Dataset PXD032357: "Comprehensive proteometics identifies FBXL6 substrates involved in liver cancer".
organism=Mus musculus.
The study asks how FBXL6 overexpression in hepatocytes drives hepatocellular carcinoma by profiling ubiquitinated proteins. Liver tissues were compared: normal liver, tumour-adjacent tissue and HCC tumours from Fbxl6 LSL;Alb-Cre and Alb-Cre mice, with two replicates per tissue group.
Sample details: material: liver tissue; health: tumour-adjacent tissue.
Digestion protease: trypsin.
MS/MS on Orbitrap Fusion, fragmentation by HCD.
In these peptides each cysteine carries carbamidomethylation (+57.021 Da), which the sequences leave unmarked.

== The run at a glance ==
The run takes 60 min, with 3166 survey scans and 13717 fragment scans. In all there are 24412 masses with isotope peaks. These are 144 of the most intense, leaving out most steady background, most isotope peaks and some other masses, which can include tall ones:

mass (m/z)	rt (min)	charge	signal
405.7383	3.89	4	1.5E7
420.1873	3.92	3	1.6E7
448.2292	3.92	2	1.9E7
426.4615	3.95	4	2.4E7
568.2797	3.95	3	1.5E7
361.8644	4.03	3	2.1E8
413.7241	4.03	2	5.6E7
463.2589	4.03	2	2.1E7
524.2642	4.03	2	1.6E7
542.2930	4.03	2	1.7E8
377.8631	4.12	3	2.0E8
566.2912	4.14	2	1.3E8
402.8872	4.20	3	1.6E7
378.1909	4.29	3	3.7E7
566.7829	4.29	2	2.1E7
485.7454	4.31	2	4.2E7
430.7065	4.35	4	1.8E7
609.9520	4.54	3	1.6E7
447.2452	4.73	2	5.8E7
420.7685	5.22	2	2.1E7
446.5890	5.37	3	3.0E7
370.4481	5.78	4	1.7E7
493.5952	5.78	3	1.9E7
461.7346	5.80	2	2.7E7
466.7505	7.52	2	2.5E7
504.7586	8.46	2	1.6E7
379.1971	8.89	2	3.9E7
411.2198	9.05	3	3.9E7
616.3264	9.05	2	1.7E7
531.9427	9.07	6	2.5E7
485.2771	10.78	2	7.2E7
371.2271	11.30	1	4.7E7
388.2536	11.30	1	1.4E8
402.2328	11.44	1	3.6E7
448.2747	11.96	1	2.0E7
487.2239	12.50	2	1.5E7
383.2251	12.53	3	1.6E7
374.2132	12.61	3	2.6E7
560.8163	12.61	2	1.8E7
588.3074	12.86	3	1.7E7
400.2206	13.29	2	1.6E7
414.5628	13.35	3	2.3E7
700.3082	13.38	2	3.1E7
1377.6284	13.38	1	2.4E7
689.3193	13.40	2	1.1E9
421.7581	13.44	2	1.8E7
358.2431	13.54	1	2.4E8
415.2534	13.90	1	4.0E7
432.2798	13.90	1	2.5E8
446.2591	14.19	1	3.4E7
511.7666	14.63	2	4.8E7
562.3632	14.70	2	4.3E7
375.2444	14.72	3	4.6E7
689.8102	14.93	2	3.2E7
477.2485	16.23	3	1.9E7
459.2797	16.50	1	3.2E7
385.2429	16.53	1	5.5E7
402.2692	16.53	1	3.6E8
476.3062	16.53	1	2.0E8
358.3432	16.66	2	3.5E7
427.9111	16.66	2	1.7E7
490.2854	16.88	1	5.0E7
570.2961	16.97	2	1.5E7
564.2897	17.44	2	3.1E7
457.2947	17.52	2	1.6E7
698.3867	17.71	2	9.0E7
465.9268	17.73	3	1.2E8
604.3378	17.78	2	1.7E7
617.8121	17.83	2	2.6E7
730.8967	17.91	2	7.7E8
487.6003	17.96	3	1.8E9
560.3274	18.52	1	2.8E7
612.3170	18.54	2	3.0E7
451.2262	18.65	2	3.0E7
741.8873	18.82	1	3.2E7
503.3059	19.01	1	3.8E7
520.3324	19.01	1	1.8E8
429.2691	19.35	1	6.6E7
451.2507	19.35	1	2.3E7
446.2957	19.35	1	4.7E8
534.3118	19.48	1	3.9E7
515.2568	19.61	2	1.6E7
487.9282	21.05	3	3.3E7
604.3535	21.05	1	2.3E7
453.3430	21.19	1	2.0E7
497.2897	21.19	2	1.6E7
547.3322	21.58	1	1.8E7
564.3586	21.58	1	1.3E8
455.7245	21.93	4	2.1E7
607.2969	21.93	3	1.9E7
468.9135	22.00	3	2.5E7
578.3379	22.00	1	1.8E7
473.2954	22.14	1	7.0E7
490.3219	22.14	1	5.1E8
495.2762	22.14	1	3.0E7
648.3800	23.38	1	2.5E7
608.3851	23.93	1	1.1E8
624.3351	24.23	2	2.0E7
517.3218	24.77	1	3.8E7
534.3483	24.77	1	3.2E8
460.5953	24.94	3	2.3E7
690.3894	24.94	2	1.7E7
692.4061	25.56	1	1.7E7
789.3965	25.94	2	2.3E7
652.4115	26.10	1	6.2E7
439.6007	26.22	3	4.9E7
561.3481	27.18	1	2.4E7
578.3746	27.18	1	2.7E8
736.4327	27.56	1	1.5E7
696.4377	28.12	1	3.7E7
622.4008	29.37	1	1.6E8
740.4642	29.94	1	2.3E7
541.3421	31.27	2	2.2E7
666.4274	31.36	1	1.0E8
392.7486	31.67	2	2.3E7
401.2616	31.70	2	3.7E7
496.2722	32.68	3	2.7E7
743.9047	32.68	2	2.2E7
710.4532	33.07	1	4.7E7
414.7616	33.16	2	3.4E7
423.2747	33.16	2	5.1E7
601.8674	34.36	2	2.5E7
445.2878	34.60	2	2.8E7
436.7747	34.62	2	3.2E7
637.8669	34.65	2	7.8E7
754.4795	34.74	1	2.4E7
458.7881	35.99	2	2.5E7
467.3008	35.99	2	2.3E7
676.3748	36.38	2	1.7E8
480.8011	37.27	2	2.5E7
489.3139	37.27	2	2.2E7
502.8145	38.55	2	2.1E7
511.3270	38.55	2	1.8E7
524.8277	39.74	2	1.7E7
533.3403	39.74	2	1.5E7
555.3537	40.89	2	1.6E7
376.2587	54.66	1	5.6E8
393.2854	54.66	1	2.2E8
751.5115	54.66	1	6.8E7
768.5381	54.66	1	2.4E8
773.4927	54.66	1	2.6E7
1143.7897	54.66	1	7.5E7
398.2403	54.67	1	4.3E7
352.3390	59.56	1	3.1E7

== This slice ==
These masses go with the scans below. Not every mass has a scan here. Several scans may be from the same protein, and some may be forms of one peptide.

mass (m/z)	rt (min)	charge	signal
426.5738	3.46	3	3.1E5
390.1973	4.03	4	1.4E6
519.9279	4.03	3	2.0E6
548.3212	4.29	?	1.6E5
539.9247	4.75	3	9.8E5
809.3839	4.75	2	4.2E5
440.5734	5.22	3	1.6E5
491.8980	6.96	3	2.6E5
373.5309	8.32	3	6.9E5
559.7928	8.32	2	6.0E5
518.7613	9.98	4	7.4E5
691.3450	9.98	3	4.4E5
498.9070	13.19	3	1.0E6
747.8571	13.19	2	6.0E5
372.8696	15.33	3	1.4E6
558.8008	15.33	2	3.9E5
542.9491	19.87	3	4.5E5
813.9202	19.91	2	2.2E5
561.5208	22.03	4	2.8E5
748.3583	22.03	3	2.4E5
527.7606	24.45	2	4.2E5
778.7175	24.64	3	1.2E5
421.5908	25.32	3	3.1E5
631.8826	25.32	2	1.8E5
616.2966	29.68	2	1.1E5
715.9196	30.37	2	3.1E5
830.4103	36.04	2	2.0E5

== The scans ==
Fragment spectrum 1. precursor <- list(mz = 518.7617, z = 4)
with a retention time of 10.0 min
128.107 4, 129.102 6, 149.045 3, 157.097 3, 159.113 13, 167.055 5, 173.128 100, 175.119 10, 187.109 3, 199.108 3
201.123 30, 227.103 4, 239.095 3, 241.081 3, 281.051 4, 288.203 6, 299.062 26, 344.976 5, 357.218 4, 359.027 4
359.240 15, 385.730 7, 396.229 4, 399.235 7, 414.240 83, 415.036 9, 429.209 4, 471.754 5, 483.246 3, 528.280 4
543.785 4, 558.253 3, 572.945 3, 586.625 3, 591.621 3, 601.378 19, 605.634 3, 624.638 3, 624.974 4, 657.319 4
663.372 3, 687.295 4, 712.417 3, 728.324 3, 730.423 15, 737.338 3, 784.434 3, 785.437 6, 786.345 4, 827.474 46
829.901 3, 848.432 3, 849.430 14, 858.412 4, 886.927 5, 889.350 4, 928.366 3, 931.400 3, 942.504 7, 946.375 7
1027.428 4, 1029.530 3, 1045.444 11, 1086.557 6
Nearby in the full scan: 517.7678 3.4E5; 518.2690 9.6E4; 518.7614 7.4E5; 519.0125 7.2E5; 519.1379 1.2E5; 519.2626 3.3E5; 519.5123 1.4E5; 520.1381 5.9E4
Candidate peptides:
#1 TVVGK(gg)EEEGSDPEK(gg)ALR (confidence 85%)
Protein: Phospholipid-transporting ATPase ABCA3 (Abca3, Q8R420)
Ion assignments: {"173.13": "a2+", "414.24": "y6++", "827.47": "y6+", "201.12": "b2+", "601.38": "y4+", "730.42": "y5+", "359.24": "y3+", "175.12": "y1+", "399.24": "internal VGK(gg)", "942.50": "y7+", "1086.56": "y9+", "129.10": "internal VG-CO", "288.20": "y2+", "886.93": "y14++", "471.75": "y7++", "528.28": "internal VGK(gg)E", "624.97": "y15+++ M+1", "858.41": "y13++", "227.10": "internal PE", "429.21": "internal GK(gg)E", "543.79": "y9++", "357.22": "b4+", "199.11": "internal PE-CO", "558.25": "internal GK(gg)EE", "624.64": "y15+++", "157.10": "internal VG", "712.42": "y5-H2O+", "1029.53": "y8+", "591.62": "y14+++", "737.34": "y12++"}

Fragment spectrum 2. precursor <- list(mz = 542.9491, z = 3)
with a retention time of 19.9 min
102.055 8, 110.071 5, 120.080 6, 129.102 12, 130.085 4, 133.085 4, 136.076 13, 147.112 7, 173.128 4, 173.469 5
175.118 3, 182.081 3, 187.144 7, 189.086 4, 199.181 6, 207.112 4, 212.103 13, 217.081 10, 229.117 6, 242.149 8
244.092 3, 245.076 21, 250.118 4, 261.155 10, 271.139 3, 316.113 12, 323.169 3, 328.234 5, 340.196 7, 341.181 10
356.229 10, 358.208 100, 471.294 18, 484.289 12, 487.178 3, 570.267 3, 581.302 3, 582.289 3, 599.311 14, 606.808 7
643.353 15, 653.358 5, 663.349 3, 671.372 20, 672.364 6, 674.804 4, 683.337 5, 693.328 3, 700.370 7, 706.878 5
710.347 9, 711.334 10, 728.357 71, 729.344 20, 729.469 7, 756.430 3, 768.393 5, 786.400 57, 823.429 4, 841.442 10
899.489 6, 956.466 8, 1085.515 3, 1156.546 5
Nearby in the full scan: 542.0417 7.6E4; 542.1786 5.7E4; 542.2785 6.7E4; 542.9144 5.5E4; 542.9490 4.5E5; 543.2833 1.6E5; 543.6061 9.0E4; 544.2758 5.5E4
Candidate peptides:
#1 K(gg)LQDEIDEALPNK (confidence 99%)
Protein: Cytochrome P450 3A11 (Cyp3a11, Q64459)
Ion assignments: {"358.21": "y3+", "728.36": "b5+", "786.40": "y7+", "245.08": "internal DE", "671.37": "y6+", "471.29": "y4+", "599.31": "b4+", "212.10": "internal PN", "129.10": "y1-H2O+", "316.11": "internal DEA", "484.29": "b3+", "356.23": "b2+", "341.18": "y3-NH3+", "711.33": "b5-NH3+", "841.44": "b6+", "261.16": "y2+", "217.08": "internal DE-CO", "710.35": "b5-H2O+", "956.47": "b7+", "242.15": "internal LQ", "102.06": "imm(E)", "147.11": "y1+", "340.20": "y3-H2O+", "229.12": "internal ID", "899.49": "y8+", "1156.55": "b9+", "328.23": "a2+", "653.36": "y6-H2O+", "768.39": "y7-H2O+", "130.09": "y1-NH3+", "823.43": "b6-H2O+", "244.09": "internal QD", "570.27": "b9-NH3++", "581.30": "b4-H2O+", "1085.52": "b8+", "582.29": "b4-NH3+"}

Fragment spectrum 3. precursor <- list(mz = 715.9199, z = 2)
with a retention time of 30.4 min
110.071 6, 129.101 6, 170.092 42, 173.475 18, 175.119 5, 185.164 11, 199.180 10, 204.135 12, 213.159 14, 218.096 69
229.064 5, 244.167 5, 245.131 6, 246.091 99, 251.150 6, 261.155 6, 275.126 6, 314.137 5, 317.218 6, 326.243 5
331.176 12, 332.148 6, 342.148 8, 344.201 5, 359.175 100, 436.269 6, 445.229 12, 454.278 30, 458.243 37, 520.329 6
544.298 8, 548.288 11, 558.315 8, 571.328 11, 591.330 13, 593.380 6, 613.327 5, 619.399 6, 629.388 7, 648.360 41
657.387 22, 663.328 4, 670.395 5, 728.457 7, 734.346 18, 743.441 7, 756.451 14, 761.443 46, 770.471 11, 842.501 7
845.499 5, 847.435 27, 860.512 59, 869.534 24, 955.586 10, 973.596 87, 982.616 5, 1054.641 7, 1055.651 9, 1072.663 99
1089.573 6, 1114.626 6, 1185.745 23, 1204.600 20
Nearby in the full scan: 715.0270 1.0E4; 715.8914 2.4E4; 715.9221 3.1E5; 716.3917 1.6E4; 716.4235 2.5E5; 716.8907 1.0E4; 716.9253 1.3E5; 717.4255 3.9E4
Candidate peptides: unassigned

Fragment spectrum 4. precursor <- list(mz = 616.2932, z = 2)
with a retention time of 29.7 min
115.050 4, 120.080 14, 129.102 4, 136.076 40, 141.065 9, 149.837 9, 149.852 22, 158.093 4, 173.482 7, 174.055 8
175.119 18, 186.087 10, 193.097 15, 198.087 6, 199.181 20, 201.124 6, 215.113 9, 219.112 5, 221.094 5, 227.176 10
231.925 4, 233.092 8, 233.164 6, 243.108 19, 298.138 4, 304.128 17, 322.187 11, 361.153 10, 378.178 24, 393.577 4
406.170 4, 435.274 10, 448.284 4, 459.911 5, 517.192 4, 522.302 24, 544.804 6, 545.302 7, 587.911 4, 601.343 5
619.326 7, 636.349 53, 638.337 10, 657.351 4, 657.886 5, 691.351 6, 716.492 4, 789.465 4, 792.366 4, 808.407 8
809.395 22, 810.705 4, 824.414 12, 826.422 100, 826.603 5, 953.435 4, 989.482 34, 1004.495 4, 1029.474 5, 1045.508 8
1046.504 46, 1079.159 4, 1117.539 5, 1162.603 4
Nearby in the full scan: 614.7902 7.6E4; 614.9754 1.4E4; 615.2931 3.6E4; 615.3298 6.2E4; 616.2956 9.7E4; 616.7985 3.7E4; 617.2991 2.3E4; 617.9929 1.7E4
Candidate peptides:
#1 GGAGYW(kyn)NSLFR (confidence 90%)
Protein: Inositol 1,4,5-trisphosphate-gated calcium channel ITPR1 (Itpr1, P11881)
Ion assignments: {"826.42": "y6+", "636.35": "y5+", "1046.50": "y8+", "136.08": "imm(Y)", "989.48": "y7+", "378.18": "a5+", "522.30": "y4+", "809.40": "y6-NH3+", "243.11": "b4+", "175.12": "y1+", "120.08": "imm(F)", "322.19": "y2+", "186.09": "b3+", "435.27": "y3+", "215.11": "a4+", "808.41": "y6-H2O+", "201.12": "internal SL", "1117.54": "y9+", "1029.47": "y8-NH3+", "115.05": "b2+", "406.17": "b5+", "158.09": "a3+"}

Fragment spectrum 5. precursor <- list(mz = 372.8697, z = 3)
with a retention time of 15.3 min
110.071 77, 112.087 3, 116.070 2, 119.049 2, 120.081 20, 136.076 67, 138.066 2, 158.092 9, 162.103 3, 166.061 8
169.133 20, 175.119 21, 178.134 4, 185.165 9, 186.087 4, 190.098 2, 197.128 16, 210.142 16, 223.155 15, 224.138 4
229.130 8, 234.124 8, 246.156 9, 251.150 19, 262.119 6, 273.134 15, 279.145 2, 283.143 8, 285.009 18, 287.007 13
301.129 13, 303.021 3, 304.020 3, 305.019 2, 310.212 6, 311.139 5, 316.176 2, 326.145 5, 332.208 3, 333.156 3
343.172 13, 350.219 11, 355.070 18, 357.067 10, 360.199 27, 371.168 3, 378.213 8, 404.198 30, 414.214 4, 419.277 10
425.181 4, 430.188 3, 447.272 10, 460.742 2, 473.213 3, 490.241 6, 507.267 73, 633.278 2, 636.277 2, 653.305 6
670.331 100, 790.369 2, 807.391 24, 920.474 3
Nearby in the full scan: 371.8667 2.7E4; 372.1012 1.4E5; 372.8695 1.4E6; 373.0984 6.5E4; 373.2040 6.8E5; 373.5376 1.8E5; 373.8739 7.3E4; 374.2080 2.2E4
Candidate peptides:
#1 PVLHYFNAR (confidence 99%)
Protein: Glutathione S-transferase A1 (Gsta1, P13745) (or a close relative)
Ion assignments: {"670.33": "y5+", "110.07": "imm(H)", "507.27": "y4+", "136.08": "imm(Y)", "404.20": "y6++", "360.20": "y3+", "807.39": "y6+", "175.12": "y1+", "169.13": "a2+", "120.08": "imm(F)", "251.15": "internal LH", "197.13": "b2+", "223.16": "internal LH-CO", "273.13": "internal HY-CO", "343.17": "y3-NH3+", "301.13": "internal HY", "350.22": "internal VLH", "419.28": "a4+", "447.27": "b4+", "246.16": "y2+", "158.09": "y1-NH3+", "283.14": "internal YF-CO", "234.12": "internal FN-CO", "229.13": "y2-NH3+", "310.21": "b3+", "262.12": "internal FN", "653.31": "y5-NH3+", "490.24": "y4-NH3+", "311.14": "internal YF", "186.09": "internal NA", "425.18": "internal YFN", "414.21": "internal LHY", "224.14": "b4++", "920.47": "y7+", "112.09": "imm(R-NH3)", "333.16": "internal FNA", "460.74": "y7++", "790.37": "y6-NH3+"}

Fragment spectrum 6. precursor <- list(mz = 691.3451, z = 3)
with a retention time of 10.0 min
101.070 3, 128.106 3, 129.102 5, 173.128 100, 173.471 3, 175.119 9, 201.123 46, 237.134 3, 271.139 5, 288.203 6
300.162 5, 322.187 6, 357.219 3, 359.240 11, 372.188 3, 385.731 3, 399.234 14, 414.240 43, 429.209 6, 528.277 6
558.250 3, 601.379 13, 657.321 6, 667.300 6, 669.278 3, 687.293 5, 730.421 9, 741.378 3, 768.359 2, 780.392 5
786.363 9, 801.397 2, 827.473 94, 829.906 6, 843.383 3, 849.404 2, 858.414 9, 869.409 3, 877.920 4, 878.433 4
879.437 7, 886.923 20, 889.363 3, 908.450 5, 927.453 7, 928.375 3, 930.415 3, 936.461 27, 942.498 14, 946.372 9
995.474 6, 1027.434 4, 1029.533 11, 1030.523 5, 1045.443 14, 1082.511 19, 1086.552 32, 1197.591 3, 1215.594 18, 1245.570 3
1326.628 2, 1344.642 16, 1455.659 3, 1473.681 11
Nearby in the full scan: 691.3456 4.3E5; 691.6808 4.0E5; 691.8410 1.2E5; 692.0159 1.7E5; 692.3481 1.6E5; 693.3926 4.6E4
The same neutral mass as scan 1, in a different charge state and at about the same time. The peaks in common include scan 1's y5+, y6+, y6++, y7+, y8+, y9+, y13++ and y14++.
Candidate peptides:
#1 TVVGK(gg)EEEGSDPEK(gg)ALR (confidence 90%)
Protein: Phospholipid-transporting ATPase ABCA3 (Abca3, Q8R420)
Ion assignments: {"173.13": "a2+", "827.47": "y6+", "201.12": "b2+", "414.24": "y6++", "1086.55": "y9+", "936.46": "y15++", "886.92": "y14++", "1215.59": "y10+", "1344.64": "y11+", "399.23": "internal VGK(gg)", "942.50": "y7+", "601.38": "y4+", "1029.53": "y8+", "1473.68": "y12+", "359.24": "y3+", "858.41": "y13++", "730.42": "y5+", "175.12": "y1+", "927.45": "y15-H2O++", "528.28": "internal VGK(gg)E", "288.20": "y2+", "429.21": "internal GK(gg)E", "877.92": "y14-H2O++", "1197.59": "y10-H2O+", "372.19": "internal K(gg)E", "1455.66": "y12-H2O+", "558.25": "internal GK(gg)EE", "1245.57": "b11+", "1326.63": "y11-H2O+", "849.40": "y13-H2O++"}

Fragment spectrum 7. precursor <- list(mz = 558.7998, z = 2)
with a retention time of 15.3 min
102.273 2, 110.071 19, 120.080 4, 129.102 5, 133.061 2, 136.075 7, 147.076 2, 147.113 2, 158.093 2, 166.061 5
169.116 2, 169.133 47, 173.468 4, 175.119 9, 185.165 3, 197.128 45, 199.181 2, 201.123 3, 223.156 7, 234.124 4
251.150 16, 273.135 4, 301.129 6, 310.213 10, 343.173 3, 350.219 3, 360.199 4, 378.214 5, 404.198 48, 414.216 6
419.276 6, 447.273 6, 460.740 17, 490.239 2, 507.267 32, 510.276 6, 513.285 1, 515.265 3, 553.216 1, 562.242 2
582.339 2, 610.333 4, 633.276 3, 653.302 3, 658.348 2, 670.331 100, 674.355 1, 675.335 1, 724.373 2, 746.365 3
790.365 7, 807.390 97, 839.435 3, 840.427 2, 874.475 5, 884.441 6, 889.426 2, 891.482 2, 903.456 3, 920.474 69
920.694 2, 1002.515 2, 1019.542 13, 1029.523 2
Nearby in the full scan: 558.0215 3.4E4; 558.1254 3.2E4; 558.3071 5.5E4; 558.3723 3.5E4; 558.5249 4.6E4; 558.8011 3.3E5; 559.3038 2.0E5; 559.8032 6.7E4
The same neutral mass as scan 5, at another charge and at about the same time. Shared peaks include scan 5's y1+, y3+, y4+, y5+, y6+, y6++, y7+ and y7++.
Candidate peptides:
#1 PVLHYFNAR (confidence 99%)
Protein: Glutathione S-transferase A1 (Gsta1, P13745) (or a close relative)
Ion assignments: {"670.33": "y5+", "807.39": "y6+", "920.47": "y7+", "404.20": "y6++", "169.13": "a2+", "197.13": "b2+", "507.27": "y4+", "110.07": "imm(H)", "460.74": "y7++", "251.15": "internal LH", "1019.54": "y8+", "310.21": "b3+", "175.12": "y1+", "136.08": "imm(Y)", "223.16": "internal LH-CO", "790.37": "y6-NH3+", "447.27": "b4+", "419.28": "a4+", "301.13": "internal HY", "510.28": "y8++", "414.22": "internal LHY", "360.20": "y3+", "120.08": "imm(F)", "273.14": "internal HY-CO", "610.33": "b5+", "343.17": "y3-NH3+", "653.30": "y5-NH3+", "350.22": "internal VLH", "582.34": "a5+", "158.09": "y1-NH3+", "1002.52": "y8-NH3+", "490.24": "y4-NH3+", "562.24": "internal HYFN", "513.29": "internal VLHY"}

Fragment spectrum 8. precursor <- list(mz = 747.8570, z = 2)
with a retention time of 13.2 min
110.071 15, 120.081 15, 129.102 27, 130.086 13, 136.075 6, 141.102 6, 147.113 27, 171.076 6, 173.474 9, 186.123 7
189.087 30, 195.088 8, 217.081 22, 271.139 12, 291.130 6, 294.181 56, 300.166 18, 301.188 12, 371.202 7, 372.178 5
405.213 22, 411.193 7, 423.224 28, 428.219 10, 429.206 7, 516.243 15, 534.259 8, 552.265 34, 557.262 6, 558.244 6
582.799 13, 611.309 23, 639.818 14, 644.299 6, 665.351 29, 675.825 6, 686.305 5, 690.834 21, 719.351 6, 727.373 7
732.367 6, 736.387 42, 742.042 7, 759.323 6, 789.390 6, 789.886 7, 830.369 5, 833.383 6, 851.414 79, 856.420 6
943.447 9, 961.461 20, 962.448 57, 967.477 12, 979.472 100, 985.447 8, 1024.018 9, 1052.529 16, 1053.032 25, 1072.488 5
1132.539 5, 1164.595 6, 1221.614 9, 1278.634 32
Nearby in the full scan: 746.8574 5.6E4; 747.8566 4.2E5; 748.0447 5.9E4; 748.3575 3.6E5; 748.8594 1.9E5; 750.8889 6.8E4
Candidate peptides:
#1 SEGK(gg)QDALEEFK (confidence 99%)
Protein: Phospholipid-transporting ATPase ABCA3 (Abca3, Q8R420)
Ion assignments: {"979.47": "y8+", "851.41": "y7+", "962.45": "y8-NH3+", "294.18": "y2+", "736.39": "y6+", "552.27": "y4+", "1278.63": "y10+", "189.09": "a2+", "665.35": "y5+", "423.22": "y3+", "129.10": "y1-H2O+", "147.11": "y1+", "611.31": "y9++", "217.08": "b2+", "405.21": "y3-H2O+", "961.46": "y8-H2O+", "300.17": "internal GK(gg)", "120.08": "imm(F)", "516.24": "b4+", "639.82": "y10++", "130.09": "y1-NH3+", "1221.61": "y9+", "943.45": "b8+", "534.26": "y4-H2O+", "429.21": "internal EGK(gg)", "371.20": "internal K(gg)Q", "759.32": "b6+", "644.30": "b5+", "1072.49": "b9+", "372.18": "internal LEE", "830.37": "b7+"}

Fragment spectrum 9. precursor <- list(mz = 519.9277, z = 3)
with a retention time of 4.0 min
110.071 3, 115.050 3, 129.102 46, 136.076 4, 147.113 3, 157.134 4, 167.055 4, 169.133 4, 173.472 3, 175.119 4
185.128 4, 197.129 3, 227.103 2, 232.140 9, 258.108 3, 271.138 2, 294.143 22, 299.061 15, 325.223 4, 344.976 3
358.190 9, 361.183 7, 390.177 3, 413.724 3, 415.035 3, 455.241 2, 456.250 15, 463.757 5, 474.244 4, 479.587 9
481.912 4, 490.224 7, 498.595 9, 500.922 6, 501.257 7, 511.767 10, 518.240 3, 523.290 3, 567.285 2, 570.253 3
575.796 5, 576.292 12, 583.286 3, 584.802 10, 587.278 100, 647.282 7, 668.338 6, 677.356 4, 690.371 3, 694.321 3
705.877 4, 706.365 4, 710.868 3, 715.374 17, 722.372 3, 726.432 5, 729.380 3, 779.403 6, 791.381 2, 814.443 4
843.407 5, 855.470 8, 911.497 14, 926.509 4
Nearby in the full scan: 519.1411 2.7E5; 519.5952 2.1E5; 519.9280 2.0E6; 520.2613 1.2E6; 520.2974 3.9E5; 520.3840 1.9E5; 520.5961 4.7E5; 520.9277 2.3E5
Candidate peptides:
#1 M(ox)K(gg)QEPVKPEEGR (confidence 99%)
Protein: Transforming protein RhoA (Rhoa, Q9QUI0)
Ion assignments: {"587.28": "y5+", "294.14": "y5++", "715.37": "y6+", "456.25": "y8++", "911.50": "y8+", "576.29": "y10-NH3++", "584.80": "y10++", "511.77": "y9-H2O++", "498.60": "parent-CH4SO+++", "358.19": "y6++", "232.14": "y2+", "490.22": "y4+", "647.28": "b4+", "361.18": "y3+", "779.40": "b6-CH4SO+", "843.41": "b6+", "575.80": "y10-H2O++", "169.13": "internal PV-CO", "175.12": "y1+", "325.22": "internal PVK", "705.88": "y11++", "814.44": "y7+", "583.29": "b4-CH4SO+", "258.11": "internal QE", "197.13": "internal PV", "390.18": "b2+", "570.25": "y5-NH3+", "518.24": "b3+", "227.10": "internal EP"}

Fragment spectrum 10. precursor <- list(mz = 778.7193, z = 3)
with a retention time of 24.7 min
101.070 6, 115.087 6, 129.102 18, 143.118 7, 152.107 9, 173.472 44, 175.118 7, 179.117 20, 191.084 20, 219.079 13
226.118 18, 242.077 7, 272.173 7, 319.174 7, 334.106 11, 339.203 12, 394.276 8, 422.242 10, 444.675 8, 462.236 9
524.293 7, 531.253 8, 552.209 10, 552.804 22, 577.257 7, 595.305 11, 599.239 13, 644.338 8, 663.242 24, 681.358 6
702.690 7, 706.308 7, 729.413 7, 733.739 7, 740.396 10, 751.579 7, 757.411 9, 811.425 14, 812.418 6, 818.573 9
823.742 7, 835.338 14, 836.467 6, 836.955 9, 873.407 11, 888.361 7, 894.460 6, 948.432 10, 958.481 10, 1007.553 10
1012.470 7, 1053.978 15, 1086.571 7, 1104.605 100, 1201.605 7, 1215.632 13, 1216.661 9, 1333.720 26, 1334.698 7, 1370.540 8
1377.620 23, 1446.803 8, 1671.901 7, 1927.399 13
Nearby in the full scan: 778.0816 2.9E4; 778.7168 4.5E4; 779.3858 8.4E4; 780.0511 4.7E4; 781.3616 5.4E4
Candidate peptides:
#1 M(ox)ADSGGQPQLTQPGK(gg)LTEAFK (confidence 85%)
Protein: Protein NDRG2 (Ndrg2, Q9QYG0)
Ion assignments: {"1104.61": "y9+", "1333.72": "y11+", "663.24": "b7+", "552.80": "y9++", "191.08": "a2+", "129.10": "y1-H2O+", "219.08": "b2+", "599.24": "b7-CH4SO+", "1215.63": "y10-NH3+", "339.20": "internal PQL", "334.11": "b3+", "595.31": "y5+", "740.40": "internal PGK(gg)LTE", "1007.55": "y8+", "1446.80": "y12+", "888.36": "b9+", "1671.90": "y14+", "1012.47": "b19-NH3++", "836.47": "y14++", "101.07": "imm(Q)"}

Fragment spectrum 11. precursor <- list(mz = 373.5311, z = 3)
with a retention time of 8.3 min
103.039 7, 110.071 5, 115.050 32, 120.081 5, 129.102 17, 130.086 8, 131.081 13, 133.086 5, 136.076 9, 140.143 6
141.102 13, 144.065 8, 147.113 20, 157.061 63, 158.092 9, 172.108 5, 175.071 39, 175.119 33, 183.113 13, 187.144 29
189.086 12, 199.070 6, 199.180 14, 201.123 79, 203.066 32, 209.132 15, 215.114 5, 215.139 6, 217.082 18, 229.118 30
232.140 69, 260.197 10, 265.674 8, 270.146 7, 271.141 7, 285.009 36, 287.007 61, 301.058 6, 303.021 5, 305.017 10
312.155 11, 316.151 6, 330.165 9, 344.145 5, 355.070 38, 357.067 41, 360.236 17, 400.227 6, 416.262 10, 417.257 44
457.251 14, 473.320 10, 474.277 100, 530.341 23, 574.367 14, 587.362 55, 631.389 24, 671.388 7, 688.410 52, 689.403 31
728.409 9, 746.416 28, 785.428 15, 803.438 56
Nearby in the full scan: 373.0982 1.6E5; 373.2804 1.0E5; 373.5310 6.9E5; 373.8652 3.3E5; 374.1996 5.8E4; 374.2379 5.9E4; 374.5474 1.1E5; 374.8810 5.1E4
Candidate peptides:
#1 SDLDTLK(gg)GR (confidence 99%)
Protein: Triokinase/FMN cyclase (Tkfc, Q8VC30)
Ion assignments: {"474.28": "y3+", "232.14": "y2+", "803.44": "y6+", "587.36": "y4+", "688.41": "y5+", "175.07": "a2+", "175.12": "y1+", "203.07": "b2+", "785.43": "y6-H2O+", "457.25": "y3-NH3+", "312.16": "internal LDT-H2O", "330.17": "internal LDT", "158.09": "y1-NH3+", "671.39": "y5-NH3+", "316.15": "b3+", "215.11": "y2-NH3+", "344.15": "internal DLD"}

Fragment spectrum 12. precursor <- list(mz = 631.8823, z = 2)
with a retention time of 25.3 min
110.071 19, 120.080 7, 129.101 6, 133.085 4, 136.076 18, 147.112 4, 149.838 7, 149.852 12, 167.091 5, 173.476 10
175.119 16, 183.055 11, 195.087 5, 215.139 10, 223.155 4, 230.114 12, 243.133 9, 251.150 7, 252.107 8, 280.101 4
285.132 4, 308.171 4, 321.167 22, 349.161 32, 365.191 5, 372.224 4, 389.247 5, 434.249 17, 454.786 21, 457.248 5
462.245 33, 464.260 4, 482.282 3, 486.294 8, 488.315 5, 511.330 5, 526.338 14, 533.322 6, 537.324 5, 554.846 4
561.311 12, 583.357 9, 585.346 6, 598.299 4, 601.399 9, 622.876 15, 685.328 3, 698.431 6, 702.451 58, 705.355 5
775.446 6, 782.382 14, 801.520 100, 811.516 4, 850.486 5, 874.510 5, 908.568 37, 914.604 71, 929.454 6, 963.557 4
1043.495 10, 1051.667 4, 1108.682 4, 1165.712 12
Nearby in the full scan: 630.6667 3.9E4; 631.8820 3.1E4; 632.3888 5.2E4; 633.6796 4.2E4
Candidate peptides:
#1 PGGHLVTLVTLR (confidence 99%)
Protein: Indolethylamine N-methyltransferase (Inmt, P40936)
Ion assignments: {"801.52": "y7+", "914.60": "y8+", "702.45": "y6+", "462.25": "b5+", "349.16": "b4+", "321.17": "a4+", "110.07": "imm(H)", "434.25": "a5+", "175.12": "y1+", "622.88": "parent-H2O++", "526.34": "y9++", "561.31": "b6+", "1165.71": "y11+", "215.14": "internal TL", "583.36": "y11++", "601.40": "y5+", "252.11": "internal GGH", "251.15": "internal HL", "775.45": "b8+", "533.32": "a6+", "195.09": "internal GH", "389.25": "y3+", "488.32": "y4+", "874.51": "b9+", "365.19": "internal GGHL", "167.09": "internal GH-CO", "554.85": "y10++", "372.22": "y3-NH3+", "1108.68": "y10+", "308.17": "internal GHL", "223.16": "internal HL-CO", "1051.67": "y9+"}

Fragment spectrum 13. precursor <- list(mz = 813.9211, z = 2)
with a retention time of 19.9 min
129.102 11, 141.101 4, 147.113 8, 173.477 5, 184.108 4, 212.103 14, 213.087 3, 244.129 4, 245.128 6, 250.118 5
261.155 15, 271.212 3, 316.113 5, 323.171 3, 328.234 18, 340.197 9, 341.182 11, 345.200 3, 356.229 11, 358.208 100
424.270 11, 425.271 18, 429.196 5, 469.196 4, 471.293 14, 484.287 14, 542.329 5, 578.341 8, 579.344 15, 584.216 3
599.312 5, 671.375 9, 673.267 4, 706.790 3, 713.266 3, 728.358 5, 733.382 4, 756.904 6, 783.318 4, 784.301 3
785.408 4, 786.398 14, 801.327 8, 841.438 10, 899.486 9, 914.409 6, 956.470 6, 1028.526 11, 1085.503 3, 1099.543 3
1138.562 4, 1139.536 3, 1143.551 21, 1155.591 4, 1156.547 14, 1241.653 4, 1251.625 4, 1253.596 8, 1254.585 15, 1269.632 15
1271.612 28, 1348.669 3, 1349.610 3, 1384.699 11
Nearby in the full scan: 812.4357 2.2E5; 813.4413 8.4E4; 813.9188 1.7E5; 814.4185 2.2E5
The same neutral mass as scan 2, in a different charge state and at about the same time. Shared peaks include scan 2's b9+, y1+, y2+, y3+, y4+, y6+, y7+ and y8+.
Candidate peptides:
#1 K(gg)LQDEIDEALPNK (confidence 99%)
Protein: Cytochrome P450 3A11 (Cyp3a11, Q64459)
Ion assignments: {"358.21": "y3+", "1271.61": "y11+", "1143.55": "y10+", "328.23": "a2+", "261.16": "y2+", "1254.59": "y11-NH3+", "1269.63": "b10+", "212.10": "internal PN", "471.29": "y4+", "484.29": "b3+", "786.40": "y7+", "1156.55": "b9+", "356.23": "b2+", "341.18": "y3-NH3+", "129.10": "y1-H2O+", "1028.53": "y9+", "1384.70": "y12+", "841.44": "b6+", "671.38": "y6+", "899.49": "y8+", "340.20": "y3-H2O+", "147.11": "y1+", "1253.60": "y11-H2O+", "956.47": "b7+", "316.11": "internal DEA", "429.20": "internal IDEA", "542.33": "y5+", "599.31": "b4+", "728.36": "b5+", "1251.63": "b10-H2O+", "184.11": "internal PN-CO", "244.13": "y2-NH3+", "1085.50": "b8+", "1348.67": "b11-H2O+"}

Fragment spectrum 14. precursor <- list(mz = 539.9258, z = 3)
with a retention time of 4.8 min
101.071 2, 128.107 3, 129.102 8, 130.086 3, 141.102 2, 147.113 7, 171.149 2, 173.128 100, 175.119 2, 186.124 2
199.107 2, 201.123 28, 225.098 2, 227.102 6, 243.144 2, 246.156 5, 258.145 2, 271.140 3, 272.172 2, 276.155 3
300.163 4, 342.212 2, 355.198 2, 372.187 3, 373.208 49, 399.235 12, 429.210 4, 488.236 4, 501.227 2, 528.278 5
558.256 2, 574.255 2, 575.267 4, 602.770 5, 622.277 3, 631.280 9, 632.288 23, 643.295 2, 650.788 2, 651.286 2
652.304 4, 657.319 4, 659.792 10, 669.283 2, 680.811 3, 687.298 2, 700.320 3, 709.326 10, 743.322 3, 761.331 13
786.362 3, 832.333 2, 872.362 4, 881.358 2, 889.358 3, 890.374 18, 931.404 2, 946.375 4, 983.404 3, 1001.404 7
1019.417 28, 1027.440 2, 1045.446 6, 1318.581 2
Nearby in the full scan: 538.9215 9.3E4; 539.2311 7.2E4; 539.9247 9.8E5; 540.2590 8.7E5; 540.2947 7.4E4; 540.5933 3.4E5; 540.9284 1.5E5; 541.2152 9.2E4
Relative to scan 6, this peptide measures about 454.26 Da lighter. Shared peaks include that scan's b2+. Moved by the same mass: that scan's y5+ to 276.16 (y2+ here), y6+ to 373.21 (y3+ here), y7+ to 488.24 (y4+ here), y8+ to 575.27 (y5+ here), y9+ to 632.29 (y6+ here).
Candidate peptides:
#1 TVVGK(gg)EEEGSDPEK (confidence 99%)
Protein: Phospholipid-transporting ATPase ABCA3 (Abca3, Q8R420)
Ion assignments: {"173.13": "a2+", "373.21": "y3+", "201.12": "b2+", "1019.42": "y9+", "632.29": "y6+", "890.37": "y8+", "761.33": "y7+", "399.24": "internal VGK(gg)", "709.33": "y12++", "659.79": "y11++", "631.28": "y10++", "129.10": "y1-H2O+", "1001.40": "y9-H2O+", "147.11": "y1+", "227.10": "internal PE", "528.28": "internal VGK(gg)E", "872.36": "y8-H2O+", "575.27": "y5+", "429.21": "internal GK(gg)E", "488.24": "y4+", "743.32": "y7-H2O+", "276.16": "y2+", "130.09": "y1-NH3+", "700.32": "y12-H2O++", "372.19": "internal K(gg)E", "622.28": "y10-H2O++", "1318.58": "y11+", "199.11": "internal PE-CO", "258.15": "y2-H2O+", "651.29": "y11-H2O++ M+1", "558.26": "internal GK(gg)EE", "355.20": "y3-H2O+", "650.79": "y11-H2O++", "501.23": "internal K(gg)EE"}

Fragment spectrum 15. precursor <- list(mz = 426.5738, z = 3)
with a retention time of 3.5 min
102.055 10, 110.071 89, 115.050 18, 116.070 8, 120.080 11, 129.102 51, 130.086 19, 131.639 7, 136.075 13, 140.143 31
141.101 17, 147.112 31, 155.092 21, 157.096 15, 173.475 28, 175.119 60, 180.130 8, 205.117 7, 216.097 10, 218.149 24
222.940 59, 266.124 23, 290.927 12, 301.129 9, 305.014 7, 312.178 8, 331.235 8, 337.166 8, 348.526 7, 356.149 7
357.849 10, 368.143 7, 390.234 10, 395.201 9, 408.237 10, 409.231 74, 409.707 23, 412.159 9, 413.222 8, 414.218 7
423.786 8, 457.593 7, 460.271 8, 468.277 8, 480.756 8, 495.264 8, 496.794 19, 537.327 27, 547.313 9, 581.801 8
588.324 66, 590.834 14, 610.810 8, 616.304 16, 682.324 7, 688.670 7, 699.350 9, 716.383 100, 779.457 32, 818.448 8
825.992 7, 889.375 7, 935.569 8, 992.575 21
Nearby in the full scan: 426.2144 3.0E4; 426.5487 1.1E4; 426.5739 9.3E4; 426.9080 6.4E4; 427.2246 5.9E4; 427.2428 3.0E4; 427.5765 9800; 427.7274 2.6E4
Candidate peptides:
#1 PSTGGVK(gg)KPHR (confidence 98%)
Protein: Histone H3.3 (H3-3a, P84244) (or a close relative)
Ion assignments: {"110.07": "imm(H)", "409.23": "y3+", "175.12": "y1+", "779.46": "y5+", "537.33": "y4+", "992.58": "y8+", "496.79": "y8++", "157.10": "a2+", "590.83": "y10++", "390.23": "y5++", "216.10": "internal TGG", "547.31": "y9++", "935.57": "y7+", "468.28": "y7++", "312.18": "y2+", "205.12": "y3++"}

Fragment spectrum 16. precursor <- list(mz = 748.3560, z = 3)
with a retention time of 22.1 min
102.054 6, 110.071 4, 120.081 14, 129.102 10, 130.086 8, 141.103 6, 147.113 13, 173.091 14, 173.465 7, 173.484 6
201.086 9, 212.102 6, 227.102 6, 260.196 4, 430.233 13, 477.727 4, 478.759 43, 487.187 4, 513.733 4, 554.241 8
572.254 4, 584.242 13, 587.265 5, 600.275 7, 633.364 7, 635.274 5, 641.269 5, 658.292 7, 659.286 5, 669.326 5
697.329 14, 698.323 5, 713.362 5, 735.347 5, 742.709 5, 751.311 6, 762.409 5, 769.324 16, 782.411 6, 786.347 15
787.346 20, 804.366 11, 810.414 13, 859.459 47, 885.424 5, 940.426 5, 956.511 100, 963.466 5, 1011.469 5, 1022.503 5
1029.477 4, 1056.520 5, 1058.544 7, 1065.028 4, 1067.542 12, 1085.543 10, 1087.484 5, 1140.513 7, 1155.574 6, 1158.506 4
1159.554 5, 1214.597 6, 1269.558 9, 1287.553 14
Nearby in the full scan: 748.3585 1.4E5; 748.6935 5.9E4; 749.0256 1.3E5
Candidate peptides:
#1 EAFSHSQK(gg)EEPPEMELLK (confidence 99%)
Protein: Trafficking protein particle complex 8 (Trappc8, A0A286YCX6)
Ion assignments: {"956.51": "y8+", "859.46": "y7+", "478.76": "y8++", "787.35": "b7+", "769.32": "b7-H2O+", "173.09": "a2+", "1287.55": "b10+", "120.08": "imm(F)", "584.24": "internal PPEME", "147.11": "y1+", "430.23": "y7++", "1067.54": "y9-H2O+", "1085.54": "y9+", "129.10": "y1-H2O+", "1269.56": "b10-H2O+", "201.09": "b2+", "130.09": "y1-NH3+", "554.24": "b5-H2O+", "633.36": "y5+", "1140.51": "b9-H2O+", "227.10": "internal EP", "102.05": "a1+", "1214.60": "y10+", "762.41": "y6+", "659.29": "b6+", "641.27": "b6-H2O+", "635.27": "b10-H2O++", "1011.47": "b8-H2O+", "572.25": "b5+", "1158.51": "b9+", "260.20": "y2+", "487.19": "internal PEME", "110.07": "imm(H)", "1029.48": "b8+"}

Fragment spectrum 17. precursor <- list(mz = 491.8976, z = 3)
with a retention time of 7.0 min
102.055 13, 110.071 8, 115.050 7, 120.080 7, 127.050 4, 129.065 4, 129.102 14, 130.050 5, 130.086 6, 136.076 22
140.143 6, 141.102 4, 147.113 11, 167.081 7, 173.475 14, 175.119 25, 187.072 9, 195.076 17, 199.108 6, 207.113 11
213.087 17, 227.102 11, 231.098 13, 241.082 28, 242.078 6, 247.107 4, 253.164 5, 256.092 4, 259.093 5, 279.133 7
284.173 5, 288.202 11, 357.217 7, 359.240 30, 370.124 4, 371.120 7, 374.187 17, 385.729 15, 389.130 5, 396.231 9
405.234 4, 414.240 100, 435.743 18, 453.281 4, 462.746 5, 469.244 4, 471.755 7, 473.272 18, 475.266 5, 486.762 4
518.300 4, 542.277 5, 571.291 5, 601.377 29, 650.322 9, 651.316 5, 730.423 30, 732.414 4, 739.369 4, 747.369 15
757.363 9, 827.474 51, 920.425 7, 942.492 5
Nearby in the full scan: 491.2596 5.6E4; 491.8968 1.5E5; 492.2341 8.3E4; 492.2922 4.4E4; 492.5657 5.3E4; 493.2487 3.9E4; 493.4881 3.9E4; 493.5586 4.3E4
Relative to scan 6, the neutral mass is about 598.34 Da lighter. The peaks in common include scan 6's y1+, y2+, y3+, y4+, y5+, y6+, y6++ and y7+.
Candidate peptides:
#1 EEEGSDPEK(gg)ALR (confidence 99%)
Protein: Phospholipid-transporting ATPase ABCA3 (Abca3, Q8R420)
Ion assignments: {"414.24": "y6++", "827.47": "y6+", "359.24": "y3+", "730.42": "y5+", "601.38": "y4+", "241.08": "b2-H2O+", "175.12": "y1+", "213.09": "internal DP", "102.06": "a1+", "231.10": "a2+", "288.20": "y2+", "227.10": "internal PE", "187.07": "internal EG", "471.76": "y7++", "199.11": "internal PE-CO", "462.75": "y7-H2O++", "942.49": "y7+", "259.09": "b2+", "389.13": "internal EGSD", "405.23": "y6-H2O++", "370.12": "b3-H2O+"}

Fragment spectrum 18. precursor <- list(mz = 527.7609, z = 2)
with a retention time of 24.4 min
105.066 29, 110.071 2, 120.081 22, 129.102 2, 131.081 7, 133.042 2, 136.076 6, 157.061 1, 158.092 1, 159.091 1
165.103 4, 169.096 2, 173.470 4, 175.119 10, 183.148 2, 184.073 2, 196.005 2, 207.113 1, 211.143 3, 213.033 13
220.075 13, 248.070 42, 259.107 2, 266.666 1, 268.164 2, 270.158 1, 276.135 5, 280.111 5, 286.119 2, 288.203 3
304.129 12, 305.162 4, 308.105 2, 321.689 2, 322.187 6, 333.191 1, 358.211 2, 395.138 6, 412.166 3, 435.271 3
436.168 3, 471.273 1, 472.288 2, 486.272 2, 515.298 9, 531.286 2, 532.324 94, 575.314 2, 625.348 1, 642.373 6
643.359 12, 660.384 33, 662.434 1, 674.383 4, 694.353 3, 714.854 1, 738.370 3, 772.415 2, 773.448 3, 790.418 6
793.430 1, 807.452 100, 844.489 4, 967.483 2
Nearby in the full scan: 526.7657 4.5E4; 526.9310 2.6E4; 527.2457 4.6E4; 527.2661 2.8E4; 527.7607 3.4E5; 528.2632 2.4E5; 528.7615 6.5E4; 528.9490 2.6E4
Candidate peptides:
#1 SCFQPLFR (confidence 99%)
Protein: Protein NDRG2 (Ndrg2, Q9QYG0)
Ion assignments: {"807.45": "y6+", "532.32": "y4+", "248.07": "b2+", "660.38": "y5+", "120.08": "imm(F)", "220.08": "a2+", "643.36": "y5-NH3+", "175.12": "y1+", "515.30": "y4-NH3+", "322.19": "y2+", "790.42": "y6-NH3+", "395.14": "b3+", "276.14": "internal FQ", "280.11": "internal CF-CO", "305.16": "y2-NH3+", "211.14": "internal PL", "435.27": "y3+", "436.17": "internal CFQ", "308.11": "internal CF", "183.15": "internal PL-CO", "133.04": "imm(C(cam))", "486.27": "internal FQPL", "967.48": "y7+", "358.21": "internal PLF", "158.09": "y1-NH3+", "266.67": "y4++"}

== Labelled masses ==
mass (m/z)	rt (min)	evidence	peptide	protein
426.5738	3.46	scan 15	PSTGGVK(gg)KPHR	H3-3a (or a close relative)
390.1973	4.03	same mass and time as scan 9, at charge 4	M(ox)K(gg)QEPVKPEEGR	Rhoa
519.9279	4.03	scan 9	M(ox)K(gg)QEPVKPEEGR	Rhoa
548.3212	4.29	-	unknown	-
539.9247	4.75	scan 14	TVVGK(gg)EEEGSDPEK	Abca3
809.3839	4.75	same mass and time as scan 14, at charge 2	TVVGK(gg)EEEGSDPEK	Abca3
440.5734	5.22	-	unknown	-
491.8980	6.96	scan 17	EEEGSDPEK(gg)ALR	Abca3
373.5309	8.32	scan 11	SDLDTLK(gg)GR	Tkfc
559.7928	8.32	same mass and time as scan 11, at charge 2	SDLDTLK(gg)GR	Tkfc
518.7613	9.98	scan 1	TVVGK(gg)EEEGSDPEK(gg)ALR	Abca3
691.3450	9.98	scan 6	TVVGK(gg)EEEGSDPEK(gg)ALR	Abca3
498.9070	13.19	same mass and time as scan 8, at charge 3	SEGK(gg)QDALEEFK	Abca3
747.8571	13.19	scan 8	SEGK(gg)QDALEEFK	Abca3
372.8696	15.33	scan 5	PVLHYFNAR	Gsta1 (or a close relative)
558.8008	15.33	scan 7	PVLHYFNAR	Gsta1 (or a close relative)
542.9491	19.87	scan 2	K(gg)LQDEIDEALPNK	Cyp3a11
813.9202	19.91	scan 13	K(gg)LQDEIDEALPNK	Cyp3a11
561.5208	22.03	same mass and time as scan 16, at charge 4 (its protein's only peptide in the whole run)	EAFSHSQK(gg)EEPPEMELLK	Trappc8 (rests on one peptide)
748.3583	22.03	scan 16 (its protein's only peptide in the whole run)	EAFSHSQK(gg)EEPPEMELLK	Trappc8 (rests on one peptide)
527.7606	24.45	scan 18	SCFQPLFR	Ndrg2
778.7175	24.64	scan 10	M(ox)ADSGGQPQLTQPGK(gg)LTEAFK	Ndrg2
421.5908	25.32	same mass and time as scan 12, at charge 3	PGGHLVTLVTLR	Inmt
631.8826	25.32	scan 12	PGGHLVTLVTLR	Inmt
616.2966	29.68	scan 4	GGAGYW(kyn)NSLFR	Itpr1
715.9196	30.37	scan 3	unknown	-
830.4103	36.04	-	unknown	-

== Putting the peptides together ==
- Scans 1, 6, 8, 14 and 17: 4 peptides of Phospholipid-transporting ATPase ABCA3 (Abca3, Q8R420). These scans cover residues 499-515 and 1617-1628 of its 1704 residues.
- Scans 10 and 18: 2 peptides of Protein NDRG2 (Ndrg2, Q9QYG0). These scans cover residues 77-84 and 288-308 of its 371 residues.